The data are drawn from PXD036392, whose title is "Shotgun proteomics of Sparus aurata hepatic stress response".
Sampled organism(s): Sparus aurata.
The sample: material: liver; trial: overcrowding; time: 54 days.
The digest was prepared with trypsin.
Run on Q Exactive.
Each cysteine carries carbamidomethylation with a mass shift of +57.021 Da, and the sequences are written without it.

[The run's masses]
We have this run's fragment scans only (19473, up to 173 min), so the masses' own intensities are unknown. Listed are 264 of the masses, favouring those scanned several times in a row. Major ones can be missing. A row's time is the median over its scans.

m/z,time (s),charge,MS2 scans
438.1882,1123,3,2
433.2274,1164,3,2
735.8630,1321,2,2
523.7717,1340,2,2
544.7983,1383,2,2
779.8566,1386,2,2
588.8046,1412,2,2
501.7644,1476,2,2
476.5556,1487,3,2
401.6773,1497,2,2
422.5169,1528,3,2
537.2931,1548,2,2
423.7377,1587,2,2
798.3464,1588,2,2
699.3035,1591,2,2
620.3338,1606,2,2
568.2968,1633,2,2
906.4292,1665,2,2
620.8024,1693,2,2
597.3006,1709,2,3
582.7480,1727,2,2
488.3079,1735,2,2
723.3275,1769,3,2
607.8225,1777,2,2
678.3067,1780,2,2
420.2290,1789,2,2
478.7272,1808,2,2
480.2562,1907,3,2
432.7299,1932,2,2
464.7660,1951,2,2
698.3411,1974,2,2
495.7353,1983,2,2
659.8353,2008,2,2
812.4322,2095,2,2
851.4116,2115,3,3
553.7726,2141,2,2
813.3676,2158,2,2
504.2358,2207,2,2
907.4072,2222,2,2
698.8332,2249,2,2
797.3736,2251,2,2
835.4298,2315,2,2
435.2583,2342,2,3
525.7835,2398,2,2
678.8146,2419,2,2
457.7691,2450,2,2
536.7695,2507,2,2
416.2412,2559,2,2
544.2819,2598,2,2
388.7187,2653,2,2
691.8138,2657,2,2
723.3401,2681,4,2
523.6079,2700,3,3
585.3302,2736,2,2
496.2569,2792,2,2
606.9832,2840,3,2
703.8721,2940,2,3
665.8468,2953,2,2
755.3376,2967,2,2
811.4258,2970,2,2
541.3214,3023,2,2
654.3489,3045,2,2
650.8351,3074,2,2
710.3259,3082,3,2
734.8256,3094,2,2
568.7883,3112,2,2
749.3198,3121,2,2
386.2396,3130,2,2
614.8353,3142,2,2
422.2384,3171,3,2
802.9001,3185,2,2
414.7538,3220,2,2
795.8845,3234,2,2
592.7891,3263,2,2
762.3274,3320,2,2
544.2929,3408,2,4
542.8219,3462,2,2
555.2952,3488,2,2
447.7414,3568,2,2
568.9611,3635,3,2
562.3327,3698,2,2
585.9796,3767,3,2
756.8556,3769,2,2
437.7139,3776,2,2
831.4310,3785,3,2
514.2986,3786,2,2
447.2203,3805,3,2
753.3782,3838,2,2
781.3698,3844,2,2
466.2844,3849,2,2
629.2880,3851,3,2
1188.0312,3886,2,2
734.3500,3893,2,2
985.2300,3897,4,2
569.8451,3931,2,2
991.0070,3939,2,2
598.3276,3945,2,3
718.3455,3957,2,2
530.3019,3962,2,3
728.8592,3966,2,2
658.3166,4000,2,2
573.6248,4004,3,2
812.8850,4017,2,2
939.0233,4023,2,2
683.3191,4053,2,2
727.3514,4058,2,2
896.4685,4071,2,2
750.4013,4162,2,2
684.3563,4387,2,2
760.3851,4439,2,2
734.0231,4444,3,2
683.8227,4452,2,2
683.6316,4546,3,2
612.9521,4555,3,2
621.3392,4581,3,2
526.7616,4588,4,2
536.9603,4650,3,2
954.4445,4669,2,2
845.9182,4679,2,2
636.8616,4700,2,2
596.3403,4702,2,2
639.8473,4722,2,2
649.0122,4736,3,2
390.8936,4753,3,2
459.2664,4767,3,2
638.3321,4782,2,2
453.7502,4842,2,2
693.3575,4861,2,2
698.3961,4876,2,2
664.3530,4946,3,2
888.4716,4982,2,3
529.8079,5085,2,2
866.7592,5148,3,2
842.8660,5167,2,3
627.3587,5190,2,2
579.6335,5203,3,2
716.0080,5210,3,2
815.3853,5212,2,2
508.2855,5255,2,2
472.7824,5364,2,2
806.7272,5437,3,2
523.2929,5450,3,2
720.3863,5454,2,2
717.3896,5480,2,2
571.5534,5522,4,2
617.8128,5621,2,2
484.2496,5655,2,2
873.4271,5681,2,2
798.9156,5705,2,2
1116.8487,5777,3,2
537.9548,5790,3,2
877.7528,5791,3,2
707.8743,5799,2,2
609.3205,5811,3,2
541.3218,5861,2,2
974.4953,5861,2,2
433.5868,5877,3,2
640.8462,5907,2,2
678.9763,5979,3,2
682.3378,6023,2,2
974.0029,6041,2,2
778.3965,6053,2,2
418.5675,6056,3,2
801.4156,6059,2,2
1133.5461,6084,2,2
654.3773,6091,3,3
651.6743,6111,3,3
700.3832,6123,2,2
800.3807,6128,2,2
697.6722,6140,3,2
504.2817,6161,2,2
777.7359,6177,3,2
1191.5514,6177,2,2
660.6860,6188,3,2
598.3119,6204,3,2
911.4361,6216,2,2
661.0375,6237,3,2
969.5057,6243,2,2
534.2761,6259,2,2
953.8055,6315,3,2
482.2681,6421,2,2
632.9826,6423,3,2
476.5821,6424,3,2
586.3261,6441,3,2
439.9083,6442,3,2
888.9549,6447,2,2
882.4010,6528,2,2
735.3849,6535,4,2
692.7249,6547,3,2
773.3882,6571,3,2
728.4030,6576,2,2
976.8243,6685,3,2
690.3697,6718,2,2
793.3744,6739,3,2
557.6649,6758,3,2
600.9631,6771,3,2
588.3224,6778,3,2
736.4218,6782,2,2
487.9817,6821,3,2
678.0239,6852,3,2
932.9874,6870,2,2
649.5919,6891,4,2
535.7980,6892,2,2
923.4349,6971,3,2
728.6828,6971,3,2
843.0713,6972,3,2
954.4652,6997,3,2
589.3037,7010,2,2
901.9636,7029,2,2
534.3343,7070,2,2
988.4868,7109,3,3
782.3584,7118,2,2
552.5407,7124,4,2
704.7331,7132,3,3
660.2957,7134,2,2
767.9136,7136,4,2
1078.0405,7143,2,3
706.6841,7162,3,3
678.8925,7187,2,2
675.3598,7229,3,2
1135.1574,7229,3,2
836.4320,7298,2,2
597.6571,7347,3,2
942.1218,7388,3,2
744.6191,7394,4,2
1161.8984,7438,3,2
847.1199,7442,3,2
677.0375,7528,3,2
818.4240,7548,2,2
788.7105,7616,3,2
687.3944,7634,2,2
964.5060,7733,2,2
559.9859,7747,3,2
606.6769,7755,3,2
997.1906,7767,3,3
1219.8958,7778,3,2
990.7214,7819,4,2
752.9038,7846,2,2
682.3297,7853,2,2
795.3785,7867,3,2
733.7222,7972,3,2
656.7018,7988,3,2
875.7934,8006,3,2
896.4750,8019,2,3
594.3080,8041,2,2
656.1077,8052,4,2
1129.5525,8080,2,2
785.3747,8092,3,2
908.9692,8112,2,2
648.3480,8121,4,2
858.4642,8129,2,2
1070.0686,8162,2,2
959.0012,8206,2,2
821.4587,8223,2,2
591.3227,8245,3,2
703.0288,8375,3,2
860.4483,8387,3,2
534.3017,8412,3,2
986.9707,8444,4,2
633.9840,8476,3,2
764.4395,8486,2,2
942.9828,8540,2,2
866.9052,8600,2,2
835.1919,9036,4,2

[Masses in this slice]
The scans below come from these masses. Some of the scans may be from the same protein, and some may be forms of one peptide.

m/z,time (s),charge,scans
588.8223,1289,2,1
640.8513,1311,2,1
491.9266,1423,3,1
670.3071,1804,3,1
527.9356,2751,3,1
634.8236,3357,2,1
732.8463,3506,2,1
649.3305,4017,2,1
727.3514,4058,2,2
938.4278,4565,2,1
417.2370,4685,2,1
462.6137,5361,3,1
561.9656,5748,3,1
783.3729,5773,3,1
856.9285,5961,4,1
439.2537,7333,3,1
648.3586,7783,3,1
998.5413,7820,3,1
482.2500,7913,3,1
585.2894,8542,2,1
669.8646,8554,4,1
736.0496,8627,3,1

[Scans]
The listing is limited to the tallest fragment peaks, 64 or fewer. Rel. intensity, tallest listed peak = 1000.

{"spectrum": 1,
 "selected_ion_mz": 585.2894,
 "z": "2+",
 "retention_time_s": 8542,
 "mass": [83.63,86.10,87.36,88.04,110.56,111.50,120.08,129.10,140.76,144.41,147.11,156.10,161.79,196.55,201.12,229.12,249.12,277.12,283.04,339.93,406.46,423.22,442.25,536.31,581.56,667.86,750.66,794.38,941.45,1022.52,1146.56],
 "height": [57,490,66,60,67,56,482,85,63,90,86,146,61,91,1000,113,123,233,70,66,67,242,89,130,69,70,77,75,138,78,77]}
Putative peptide: DIFEEIFEK (very strong)
Protein: isocitrate dehydrogenase (NADP(+)) (IDH2, A0A671WT70)
Ion assignments:
L/I immonium	86.10
a1	88.04
F immonium	120.08
y1-H2O	129.10
y1	147.11
a2	201.12
b2	229.12
int. FE-CO	249.12
int. FE	277.12
y3	423.22
y4	536.31
y7	941.45

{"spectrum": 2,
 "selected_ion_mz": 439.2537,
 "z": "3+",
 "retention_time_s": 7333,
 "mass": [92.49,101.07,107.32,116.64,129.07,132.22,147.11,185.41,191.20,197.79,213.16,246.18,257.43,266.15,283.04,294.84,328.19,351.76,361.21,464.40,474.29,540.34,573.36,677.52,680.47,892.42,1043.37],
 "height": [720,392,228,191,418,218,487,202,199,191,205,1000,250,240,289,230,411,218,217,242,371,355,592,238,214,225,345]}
Putative peptide: GAESLTALVLDVK (very strong)
Protein: Thymidine phosphorylase (TYMP, A0A671W724)
Ion assignments:
a2	101.07
b2	129.07
y1	147.11
y2	246.18
int. VLD	328.19
y3	361.21
y4	474.29
y5	573.36

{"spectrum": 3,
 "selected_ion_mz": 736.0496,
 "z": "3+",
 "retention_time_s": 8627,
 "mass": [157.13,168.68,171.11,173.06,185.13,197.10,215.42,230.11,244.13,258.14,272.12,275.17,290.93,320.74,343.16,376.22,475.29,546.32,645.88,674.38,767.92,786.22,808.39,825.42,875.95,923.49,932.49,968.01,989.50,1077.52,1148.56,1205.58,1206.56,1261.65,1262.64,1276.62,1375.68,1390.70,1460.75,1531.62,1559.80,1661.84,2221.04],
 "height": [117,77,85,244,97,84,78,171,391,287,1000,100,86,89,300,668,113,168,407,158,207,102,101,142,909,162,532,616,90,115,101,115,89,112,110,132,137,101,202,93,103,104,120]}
Putative peptide: DGVALTDEDVRTFIQAVTQK (very strong)
Protein: Thymidine phosphorylase (TYMP, A0A671W724)
Ion assignments:
int. AL-CO	157.13
int. VA	171.11
b2	173.06
int. AL	185.13
int. TQ	230.11
a3	244.13
y2-NH3	258.14
b3	272.12
y2	275.17
b4	343.16
y3	376.22
y4	475.29
y5	546.32
y11²⁺	645.88
y6	674.38
y13²⁺	767.92
y14²⁺	825.42
y15²⁺	875.95
y16-H2O²⁺	923.49
y16²⁺	932.49
y17²⁺	968.01

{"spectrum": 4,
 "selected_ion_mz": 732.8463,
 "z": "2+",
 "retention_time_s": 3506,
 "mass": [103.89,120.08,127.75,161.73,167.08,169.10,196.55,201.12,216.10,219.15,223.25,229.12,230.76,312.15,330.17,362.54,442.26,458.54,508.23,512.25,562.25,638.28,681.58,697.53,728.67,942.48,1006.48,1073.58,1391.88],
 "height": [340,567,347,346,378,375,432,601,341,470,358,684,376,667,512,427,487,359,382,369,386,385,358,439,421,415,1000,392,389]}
Putative peptide: DITEPASLSEAGM[+15.9949]K (strong)
Protein: Glutathione S-transferase kappa (gstk1, A0A671WAQ9)
Ion assignments:
a2	201.12
b2	229.12
b3-H2O	312.15
b3	330.17
y6	638.28
y10	1006.48

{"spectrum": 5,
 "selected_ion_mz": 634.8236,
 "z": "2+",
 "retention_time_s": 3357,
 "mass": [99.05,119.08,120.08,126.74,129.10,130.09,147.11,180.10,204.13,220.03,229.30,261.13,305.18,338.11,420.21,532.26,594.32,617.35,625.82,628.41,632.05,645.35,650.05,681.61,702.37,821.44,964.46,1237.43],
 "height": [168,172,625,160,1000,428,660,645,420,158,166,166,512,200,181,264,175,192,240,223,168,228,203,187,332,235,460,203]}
Putative peptide: RGFGNIGFDTGK (very strong)
Protein: Fibrinogen beta chain (fgb, A0A671UJ46)
Ion assignments:
F immonium	120.08
y1-H2O	129.10
y1-NH3	130.09
y1	147.11
y2	204.13
y3	305.18
y4	420.21
b5	532.26
a6	617.35
precursor-H2O²⁺	625.82
b6	645.35
b7	702.37
b9	964.46

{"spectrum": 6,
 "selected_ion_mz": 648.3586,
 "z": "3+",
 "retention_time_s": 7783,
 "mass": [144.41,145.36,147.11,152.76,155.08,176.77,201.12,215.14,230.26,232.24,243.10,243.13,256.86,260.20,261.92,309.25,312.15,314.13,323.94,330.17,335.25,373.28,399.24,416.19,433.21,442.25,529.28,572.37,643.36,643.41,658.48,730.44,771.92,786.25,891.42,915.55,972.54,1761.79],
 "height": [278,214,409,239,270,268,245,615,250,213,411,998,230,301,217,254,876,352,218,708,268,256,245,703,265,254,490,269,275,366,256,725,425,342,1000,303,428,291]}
Putative peptide: LESIPGFNINQSAAQILK (very strong)
Protein: Thymidine phosphorylase (TYMP, A0A671W724)
Ion assignments:
y1	147.11
int. PG	155.08
int. SI	201.12
a2	215.14
b2	243.13
y2	260.20
b3-H2O	312.15
b3	330.17
y3	373.28
int. PGFN	416.19
int. PGFNI	529.28
y5	572.37
y6	643.41
y7	730.44
y9	972.54

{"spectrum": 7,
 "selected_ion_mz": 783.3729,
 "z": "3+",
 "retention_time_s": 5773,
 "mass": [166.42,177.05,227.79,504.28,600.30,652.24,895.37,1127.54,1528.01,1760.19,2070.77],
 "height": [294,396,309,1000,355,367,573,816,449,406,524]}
Putative peptide: GGRDSQMYVVQPDTFYPPYK (weak)
Protein: Fibrinogen beta chain (fgb, A0A671UJ46), if the peptide is right
Ion assignments:
y4	504.28
b8	895.37
y9	1127.54

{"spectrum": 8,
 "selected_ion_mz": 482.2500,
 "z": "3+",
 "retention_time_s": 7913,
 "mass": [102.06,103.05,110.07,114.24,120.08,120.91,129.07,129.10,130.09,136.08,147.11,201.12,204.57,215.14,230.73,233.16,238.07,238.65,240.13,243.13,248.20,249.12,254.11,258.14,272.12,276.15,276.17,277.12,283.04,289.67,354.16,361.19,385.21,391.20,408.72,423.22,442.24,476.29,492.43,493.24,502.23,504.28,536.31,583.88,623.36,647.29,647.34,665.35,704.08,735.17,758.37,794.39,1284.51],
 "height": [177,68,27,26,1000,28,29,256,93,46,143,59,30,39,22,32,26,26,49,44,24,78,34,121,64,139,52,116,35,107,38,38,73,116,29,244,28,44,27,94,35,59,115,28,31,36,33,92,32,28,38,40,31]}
Against scan 1, this peptide measures about 275.16 Da heavier. The peaks in common include that scan's y1, y3 and y4. Moved by the same mass: that scan's b2 to 504.28 (b4 here).
Putative peptide: FKDIFEEIFEK (very strong)
Protein: isocitrate dehydrogenase (NADP(+)) (IDH2, A0A671WT70)
Ion assignments:
E immonium	102.06
F immonium	120.08
y1-H2O	129.10
y1-NH3	130.09
y1	147.11
int. EI-CO	215.14
int. EI	243.13
int. FE-CO	249.12
y2-H2O	258.14
y2	276.15
b2	276.17
int. FE	277.12
b3	391.20
y3	423.22
a4	476.29
b4	504.28
y4	536.31
y5-H2O	647.34
y5	665.35
y6	794.39

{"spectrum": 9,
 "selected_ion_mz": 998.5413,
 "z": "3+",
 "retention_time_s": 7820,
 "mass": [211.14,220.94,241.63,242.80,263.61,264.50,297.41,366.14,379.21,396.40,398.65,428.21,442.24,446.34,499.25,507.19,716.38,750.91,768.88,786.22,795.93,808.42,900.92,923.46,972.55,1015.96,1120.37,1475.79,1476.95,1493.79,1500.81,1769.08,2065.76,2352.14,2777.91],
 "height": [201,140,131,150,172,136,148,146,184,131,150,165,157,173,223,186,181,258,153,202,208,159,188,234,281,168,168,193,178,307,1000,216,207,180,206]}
Putative peptide: GLAHTGGTLDKLESIPGFNINQSAAQILK (weak)
Protein: Thymidine phosphorylase (TYMP, A0A671W724), if the peptide is right
Ion assignments:
b4	379.21
y14²⁺	750.91
b16²⁺	795.93
b9	808.42
b10	923.46
y9	972.55
b15-H2O	1475.79
b15	1493.79
y14	1500.81

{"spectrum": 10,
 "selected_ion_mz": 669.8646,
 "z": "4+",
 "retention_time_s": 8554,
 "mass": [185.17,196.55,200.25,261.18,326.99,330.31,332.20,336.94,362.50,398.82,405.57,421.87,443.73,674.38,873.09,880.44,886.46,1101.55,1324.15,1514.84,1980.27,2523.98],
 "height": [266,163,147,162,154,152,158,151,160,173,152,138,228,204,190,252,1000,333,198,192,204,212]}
Putative peptide: VALVDAGGVMHLVSILSQPDEELRK (weak)
Protein: Plakophilin 3b (LOC115579851, A0A671UC39), if the peptide is right
Ion assignments:
y7²⁺	443.73
y5	674.38
y7	886.46
y9	1101.55

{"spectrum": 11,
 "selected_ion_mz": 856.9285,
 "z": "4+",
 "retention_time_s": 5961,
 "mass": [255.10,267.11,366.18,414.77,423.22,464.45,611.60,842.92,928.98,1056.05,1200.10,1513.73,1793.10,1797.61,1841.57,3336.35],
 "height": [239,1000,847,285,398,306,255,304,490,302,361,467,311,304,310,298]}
Putative peptide: [+42.0106]-SHVVVDNPHGLDQQLAVLDLNSADGQGGGTGRR (weak)
Protein: RNA helicase (LOC115587515, A0A671TVN7), if the peptide is right
Ion assignments:
b2	267.11
b3	366.18
y9²⁺	423.22
y19²⁺	928.98

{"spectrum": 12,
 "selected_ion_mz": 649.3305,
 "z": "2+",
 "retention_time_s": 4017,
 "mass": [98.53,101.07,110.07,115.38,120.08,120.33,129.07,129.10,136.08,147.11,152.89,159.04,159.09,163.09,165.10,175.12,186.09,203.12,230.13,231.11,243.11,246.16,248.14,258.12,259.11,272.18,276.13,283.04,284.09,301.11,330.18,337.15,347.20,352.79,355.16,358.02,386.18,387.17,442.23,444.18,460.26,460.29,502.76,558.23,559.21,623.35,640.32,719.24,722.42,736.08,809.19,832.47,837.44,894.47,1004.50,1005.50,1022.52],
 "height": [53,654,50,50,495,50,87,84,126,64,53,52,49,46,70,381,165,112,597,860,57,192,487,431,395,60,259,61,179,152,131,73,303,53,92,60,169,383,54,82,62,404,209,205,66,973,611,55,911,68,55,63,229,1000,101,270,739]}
Putative peptide: QFQGDVYLTAR (very strong)
Protein: carbonyl reductase (NADPH) (K7P680)
Ion assignments:
a1	101.07
F immonium	120.08
Y immonium	136.08
y1	175.12
y2	246.16
a2	248.14
b2-H2O	258.12
b2-NH3	259.11
b2	276.13
int. QGD	301.11
y3-NH3	330.18
y3	347.20
b3-H2O	386.18
b3-NH3	387.17
b4-NH3	444.18
y4	460.29
y9-H2O²⁺	502.76
b5-H2O	558.23
b5-NH3	559.21
y5	623.35
precursor-H2O²⁺	640.32
y6	722.42
y7	837.44
y8	894.47
y9-NH3	1005.50
y9	1022.52

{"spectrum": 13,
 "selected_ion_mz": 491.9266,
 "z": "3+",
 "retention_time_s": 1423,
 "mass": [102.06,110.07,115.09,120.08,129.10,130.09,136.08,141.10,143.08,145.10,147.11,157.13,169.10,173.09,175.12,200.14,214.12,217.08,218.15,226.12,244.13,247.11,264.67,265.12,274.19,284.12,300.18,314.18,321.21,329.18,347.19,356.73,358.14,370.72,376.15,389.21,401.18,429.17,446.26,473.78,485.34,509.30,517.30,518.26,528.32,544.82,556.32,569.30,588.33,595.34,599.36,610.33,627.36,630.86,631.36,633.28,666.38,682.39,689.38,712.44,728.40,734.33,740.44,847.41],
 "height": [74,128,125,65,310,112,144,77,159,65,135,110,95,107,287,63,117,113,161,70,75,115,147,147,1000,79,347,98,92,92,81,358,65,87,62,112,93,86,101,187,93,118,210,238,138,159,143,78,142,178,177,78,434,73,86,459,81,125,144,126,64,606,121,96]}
Putative peptide: KRDGVALTDEDVR (very strong)
Protein: Thymidine phosphorylase (TYMP, A0A671W724)
Ion assignments:
E immonium	102.06
y1	175.12
y2	274.19
b6²⁺	314.18
b7²⁺	370.72
y3	389.21
y4	518.26
a5	528.32
b5	556.32
a6	599.36
b6-NH3	610.33
b6	627.36
y5	633.28
a7	712.44
y6	734.33
b7	740.44
y7	847.41

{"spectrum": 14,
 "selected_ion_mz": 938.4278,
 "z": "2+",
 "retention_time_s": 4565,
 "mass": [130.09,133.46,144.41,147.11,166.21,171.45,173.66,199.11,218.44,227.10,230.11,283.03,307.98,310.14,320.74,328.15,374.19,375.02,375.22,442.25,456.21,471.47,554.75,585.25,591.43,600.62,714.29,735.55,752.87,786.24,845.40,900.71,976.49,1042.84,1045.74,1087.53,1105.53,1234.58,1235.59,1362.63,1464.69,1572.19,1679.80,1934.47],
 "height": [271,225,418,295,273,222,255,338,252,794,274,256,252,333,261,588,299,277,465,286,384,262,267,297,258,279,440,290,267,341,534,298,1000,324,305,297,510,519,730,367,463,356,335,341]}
Putative peptide: DAPETQEEPEEFVVEK (strong)
Protein: Chromobox homolog 3a (HP1 gamma homolog, Drosophila) (CBX3, A0A671Y598)
Ion assignments:
y1-NH3	130.09
y1	147.11
int. PET-H2O	310.14
int. PET	328.15
y3	375.22
int. PETQ	456.21
int. PETQE	585.25
int. PETQEE	714.29
y14²⁺	845.40
y8	976.49
y9-H2O	1087.53
y9	1105.53
y10	1234.58
y10 13C	1235.59
y11	1362.63

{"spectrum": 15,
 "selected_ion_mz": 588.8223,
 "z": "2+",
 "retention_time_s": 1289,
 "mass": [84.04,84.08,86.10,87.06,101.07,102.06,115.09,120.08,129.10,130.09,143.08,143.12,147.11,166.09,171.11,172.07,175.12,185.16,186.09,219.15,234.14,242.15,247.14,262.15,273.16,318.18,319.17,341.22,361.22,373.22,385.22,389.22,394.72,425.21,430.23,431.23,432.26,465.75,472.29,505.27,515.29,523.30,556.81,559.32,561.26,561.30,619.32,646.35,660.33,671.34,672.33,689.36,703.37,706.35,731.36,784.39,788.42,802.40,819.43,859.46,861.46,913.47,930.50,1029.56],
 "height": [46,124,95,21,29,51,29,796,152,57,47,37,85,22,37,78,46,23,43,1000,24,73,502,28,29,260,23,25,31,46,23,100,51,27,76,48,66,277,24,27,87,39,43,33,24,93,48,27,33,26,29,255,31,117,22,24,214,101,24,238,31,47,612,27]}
Putative peptide: FVAAVQEREK (very strong)
Protein: Glutathione S-transferase kappa (gstk1, A0A671WAQ9)
Ion assignments:
E-H2O immonium	84.04
K-NH3 immonium	84.08
Q immonium	101.07
E immonium	102.06
int. AA-CO	115.09
F immonium	120.08
y1-H2O	129.10
y1-NH3	130.09
int. AA	143.08
int. VA-CO	143.12
y1	147.11
int. VA	171.11
a2	219.15
int. VAA	242.15
b2	247.14
b3	318.18
int. VAAV	341.22
a4	361.22
b4	389.22
y6²⁺	394.72
y7²⁺	430.23
y3	432.26
y8²⁺	465.75
y9²⁺	515.29
y4	561.30
y5-H2O	671.34
y5-NH3	672.33
y5	689.36
y6	788.42
y7	859.46
y8-NH3	913.47
y8	930.50
y9	1029.56

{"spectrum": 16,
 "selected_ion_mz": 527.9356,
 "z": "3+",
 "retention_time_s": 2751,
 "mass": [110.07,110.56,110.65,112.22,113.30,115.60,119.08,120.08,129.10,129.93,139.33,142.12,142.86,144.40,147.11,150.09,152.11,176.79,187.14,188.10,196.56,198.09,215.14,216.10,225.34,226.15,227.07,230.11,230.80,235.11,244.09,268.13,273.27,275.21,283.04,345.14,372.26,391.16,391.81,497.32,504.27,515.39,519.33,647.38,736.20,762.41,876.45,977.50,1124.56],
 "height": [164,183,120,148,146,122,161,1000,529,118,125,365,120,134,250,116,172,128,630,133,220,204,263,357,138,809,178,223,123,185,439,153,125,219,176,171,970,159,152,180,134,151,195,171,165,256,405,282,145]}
Putative peptide: LTQDFTNDQFPKK (very strong)
Protein: Aspartate aminotransferase (GOT1, A0A671W439)
Ion assignments:
F immonium	120.08
y1-H2O	129.10
y1	147.11
a2	187.14
b2	215.14
y2	275.21
int. TQD	345.14
y3	372.26
int. QDF	391.16
y4	519.33
y5	647.38
y6	762.41
y7	876.45
y8	977.50

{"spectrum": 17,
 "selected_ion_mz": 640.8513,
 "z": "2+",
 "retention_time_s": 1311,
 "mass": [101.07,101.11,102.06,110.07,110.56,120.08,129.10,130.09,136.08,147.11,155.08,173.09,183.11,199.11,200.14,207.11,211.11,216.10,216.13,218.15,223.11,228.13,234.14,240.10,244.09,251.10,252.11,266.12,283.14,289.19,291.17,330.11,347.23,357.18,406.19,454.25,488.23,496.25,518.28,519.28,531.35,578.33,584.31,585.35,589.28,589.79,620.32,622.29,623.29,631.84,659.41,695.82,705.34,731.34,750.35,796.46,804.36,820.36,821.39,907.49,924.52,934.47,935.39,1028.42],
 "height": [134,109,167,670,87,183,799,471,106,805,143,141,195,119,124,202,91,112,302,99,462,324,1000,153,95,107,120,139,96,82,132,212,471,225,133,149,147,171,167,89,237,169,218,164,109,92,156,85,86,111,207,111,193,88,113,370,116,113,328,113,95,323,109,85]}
Putative peptide: LNEQHQAILSK (very strong)
Protein: Small ArfGAP 1 (SMAP1, A0A671TWZ4)
Ion assignments:
Q immonium	101.07
K immonium	101.11
E immonium	102.06
H immonium	110.07
y1-H2O	129.10
y1-NH3	130.09
y1	147.11
a2	200.14
b2-NH3	211.11
int. NE-CO	216.10
y2-H2O	216.13
b2	228.13
y2	234.14
int. NE	244.09
int. QH	266.12
y3	347.23
b3	357.18
y8-NH3²⁺	454.25
y9-H2O²⁺	518.28
y5	531.35
y10²⁺	584.31
b5	622.29
precursor-H2O²⁺	631.84
y6	659.41
b6	750.35
y7	796.46
b7-NH3	804.36
b7	821.39
y8-NH3	907.49
y8	924.52
b8	934.47
Further peaks fit a co-eluting peptide: EAM[+15.9949]DDGEIDGSK (2+, m/z 641.76): y3 291.17, y4 406.19, y5 519.28, y7 705.34, y8 820.36, y9 935.39

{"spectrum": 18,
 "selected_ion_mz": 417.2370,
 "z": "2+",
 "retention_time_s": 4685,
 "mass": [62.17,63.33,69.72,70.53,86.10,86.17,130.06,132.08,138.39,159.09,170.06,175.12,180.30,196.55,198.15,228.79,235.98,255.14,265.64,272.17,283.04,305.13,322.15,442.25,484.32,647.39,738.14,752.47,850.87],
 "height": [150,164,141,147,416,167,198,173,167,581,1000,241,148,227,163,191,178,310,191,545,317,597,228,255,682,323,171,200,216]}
Putative peptide: unidentified

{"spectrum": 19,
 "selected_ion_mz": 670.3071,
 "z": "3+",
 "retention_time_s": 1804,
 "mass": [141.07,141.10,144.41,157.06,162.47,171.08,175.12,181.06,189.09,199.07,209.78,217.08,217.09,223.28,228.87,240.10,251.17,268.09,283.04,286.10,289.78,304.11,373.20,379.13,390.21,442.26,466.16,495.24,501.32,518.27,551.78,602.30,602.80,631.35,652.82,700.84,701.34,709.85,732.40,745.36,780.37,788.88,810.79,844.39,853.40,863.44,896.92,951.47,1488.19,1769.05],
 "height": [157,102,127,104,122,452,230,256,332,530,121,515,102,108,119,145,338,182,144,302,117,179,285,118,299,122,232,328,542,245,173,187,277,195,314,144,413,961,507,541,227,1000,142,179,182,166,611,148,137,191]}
Putative peptide: NSACSAISSTSSSNHKASGR (strong)
Protein: HTH psq-type domain-containing protein (lcorl, A0A671X8P9)
Ion assignments:
y1	175.12
y4	390.21
y14-H2O²⁺	700.84
y14-NH3²⁺	701.34
y14²⁺	709.85
y15²⁺	745.36
y16-NH3²⁺	780.37
y16²⁺	788.88

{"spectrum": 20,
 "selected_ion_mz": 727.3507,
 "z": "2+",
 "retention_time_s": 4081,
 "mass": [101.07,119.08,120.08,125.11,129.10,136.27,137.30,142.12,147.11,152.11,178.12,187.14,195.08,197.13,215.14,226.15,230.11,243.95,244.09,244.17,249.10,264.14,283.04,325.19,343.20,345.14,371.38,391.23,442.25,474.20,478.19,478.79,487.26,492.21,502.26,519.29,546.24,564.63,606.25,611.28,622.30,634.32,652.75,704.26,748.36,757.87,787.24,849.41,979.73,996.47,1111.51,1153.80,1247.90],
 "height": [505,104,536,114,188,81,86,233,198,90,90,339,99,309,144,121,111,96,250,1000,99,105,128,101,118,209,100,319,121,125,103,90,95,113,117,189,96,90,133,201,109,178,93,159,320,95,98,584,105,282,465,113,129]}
Relative to scan 16, this peptide measures about 128.10 Da lighter. The peaks in common include that scan's b2 and y1. Shifted by that mass: that scan's y3 to 244.17 (y2 here), y4 to 391.23 (y3 here), y5 to 519.29 (y4 here), y6 to 634.32 (y5 here), y7 to 748.36 (y6 here).
Putative peptide: LTQDFTNDQFPK (very strong)
Protein: Aspartate aminotransferase (GOT1, A0A671W439)
Ion assignments:
Q immonium	101.07
F immonium	120.08
y1-H2O	129.10
y1	147.11
a2	187.14
b2-H2O	197.13
b2	215.14
y2-H2O	226.15
int. TQ	230.11
int. QD	244.09
y2	244.17
b3-H2O	325.19
b3	343.20
int. TQD	345.14
y3	391.23
int. DFTN	478.19
int. TQDF	492.21
y4-NH3	502.26
y4	519.29
y10-H2O²⁺	611.28
y5	634.32
y6	748.36
y7	849.41
y8	996.47
y9	1111.51

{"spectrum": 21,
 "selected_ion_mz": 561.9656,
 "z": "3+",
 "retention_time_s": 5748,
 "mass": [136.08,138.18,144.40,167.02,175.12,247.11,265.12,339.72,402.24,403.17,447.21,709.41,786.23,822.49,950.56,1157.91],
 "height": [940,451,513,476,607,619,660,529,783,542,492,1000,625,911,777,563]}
Putative peptide: EYLDNVQLGHILNR (strong)
Protein: ATP-binding cassette sub-family D member 3 (ABCD3, A0A671Y0Z1)
Ion assignments:
Y immonium	136.08
y1	175.12
a2	265.12
y3	402.24
y6	709.41
y7	822.49
y8	950.56

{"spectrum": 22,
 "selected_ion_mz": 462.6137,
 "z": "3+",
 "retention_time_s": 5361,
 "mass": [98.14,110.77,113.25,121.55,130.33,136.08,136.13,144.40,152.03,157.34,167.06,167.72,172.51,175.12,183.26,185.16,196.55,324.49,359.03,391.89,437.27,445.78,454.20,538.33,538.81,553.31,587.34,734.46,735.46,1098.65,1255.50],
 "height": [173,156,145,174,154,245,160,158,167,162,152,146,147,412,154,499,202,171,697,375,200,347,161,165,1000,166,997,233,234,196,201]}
Putative peptide: LVPADRVLYALR (very strong)
Protein: Thymidine phosphorylase (TYMP, A0A671W724)
Ion assignments:
Y immonium	136.08
y1	175.12
a2	185.16
y10³⁺	391.89
y7-NH3²⁺	437.27
y7²⁺	445.78
y9²⁺	538.81
y10²⁺	587.34
y6	734.46

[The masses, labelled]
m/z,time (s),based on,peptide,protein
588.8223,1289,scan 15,FVAAVQEREK,gstk1
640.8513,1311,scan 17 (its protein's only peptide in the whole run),LNEQHQAILSK,SMAP1 (rests on one peptide)
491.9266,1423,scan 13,KRDGVALTDEDVR,TYMP
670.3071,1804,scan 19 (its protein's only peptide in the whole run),NSACSAISSTSSSNHKASGR,lcorl (rests on one peptide)
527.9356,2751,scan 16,LTQDFTNDQFPKK,GOT1
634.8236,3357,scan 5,RGFGNIGFDTGK,fgb
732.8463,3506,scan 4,DITEPASLSEAGM[+15.9949]K,gstk1
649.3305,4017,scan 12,QFQGDVYLTAR,carbonyl reductase (NADPH) (K7P680)
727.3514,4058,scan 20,LTQDFTNDQFPK,GOT1
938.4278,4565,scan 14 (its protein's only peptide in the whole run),DAPETQEEPEEFVVEK,CBX3 (rests on one peptide)
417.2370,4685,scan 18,unlabelled,-
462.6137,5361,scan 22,LVPADRVLYALR,TYMP
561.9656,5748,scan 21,EYLDNVQLGHILNR,ABCD3
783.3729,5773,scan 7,GGRDSQMYVVQPDTFYPPYK (uncertain),"fgb, if the peptide is right"
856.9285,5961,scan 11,[+42.0106]-SHVVVDNPHGLDQQLAVLDLNSADGQGGGTGRR (uncertain),"RNA helicase (A0A671TVN7), if the peptide is right"
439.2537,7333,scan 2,GAESLTALVLDVK,TYMP
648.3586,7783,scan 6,LESIPGFNINQSAAQILK,TYMP
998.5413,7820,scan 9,GLAHTGGTLDKLESIPGFNINQSAAQILK (uncertain),"TYMP, if the peptide is right"
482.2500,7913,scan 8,FKDIFEEIFEK,IDH2
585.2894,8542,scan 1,DIFEEIFEK,IDH2
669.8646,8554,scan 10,VALVDAGGVMHLVSILSQPDEELRK (uncertain),"Plakophilin 3b (A0A671UC39), if the peptide is right"
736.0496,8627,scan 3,DGVALTDEDVRTFIQAVTQK,TYMP

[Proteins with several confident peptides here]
- Scans 1 and 8: 2 peptides of isocitrate dehydrogenase (NADP(+)) (IDH2, A0A671WT70). These scans cover residues 353-363 of its 542 residues.
- Scans 2, 3, 6, 13 and 22: 5 peptides of Thymidine phosphorylase (TYMP, A0A671W724). These scans cover residues 45-66, 160-177, 193-204 and 225-237 of its 483 residues. Scan 9 may belong here too.
- Scans 4 and 15: 2 peptides of Glutathione S-transferase kappa (gstk1, A0A671WAQ9). These scans cover residues 101-110 and 133-146 of its 227 residues.
- Scans 16 and 20: 2 peptides of Aspartate aminotransferase (GOT1, A0A671W439). These scans cover residues 18-30 of its 410 residues.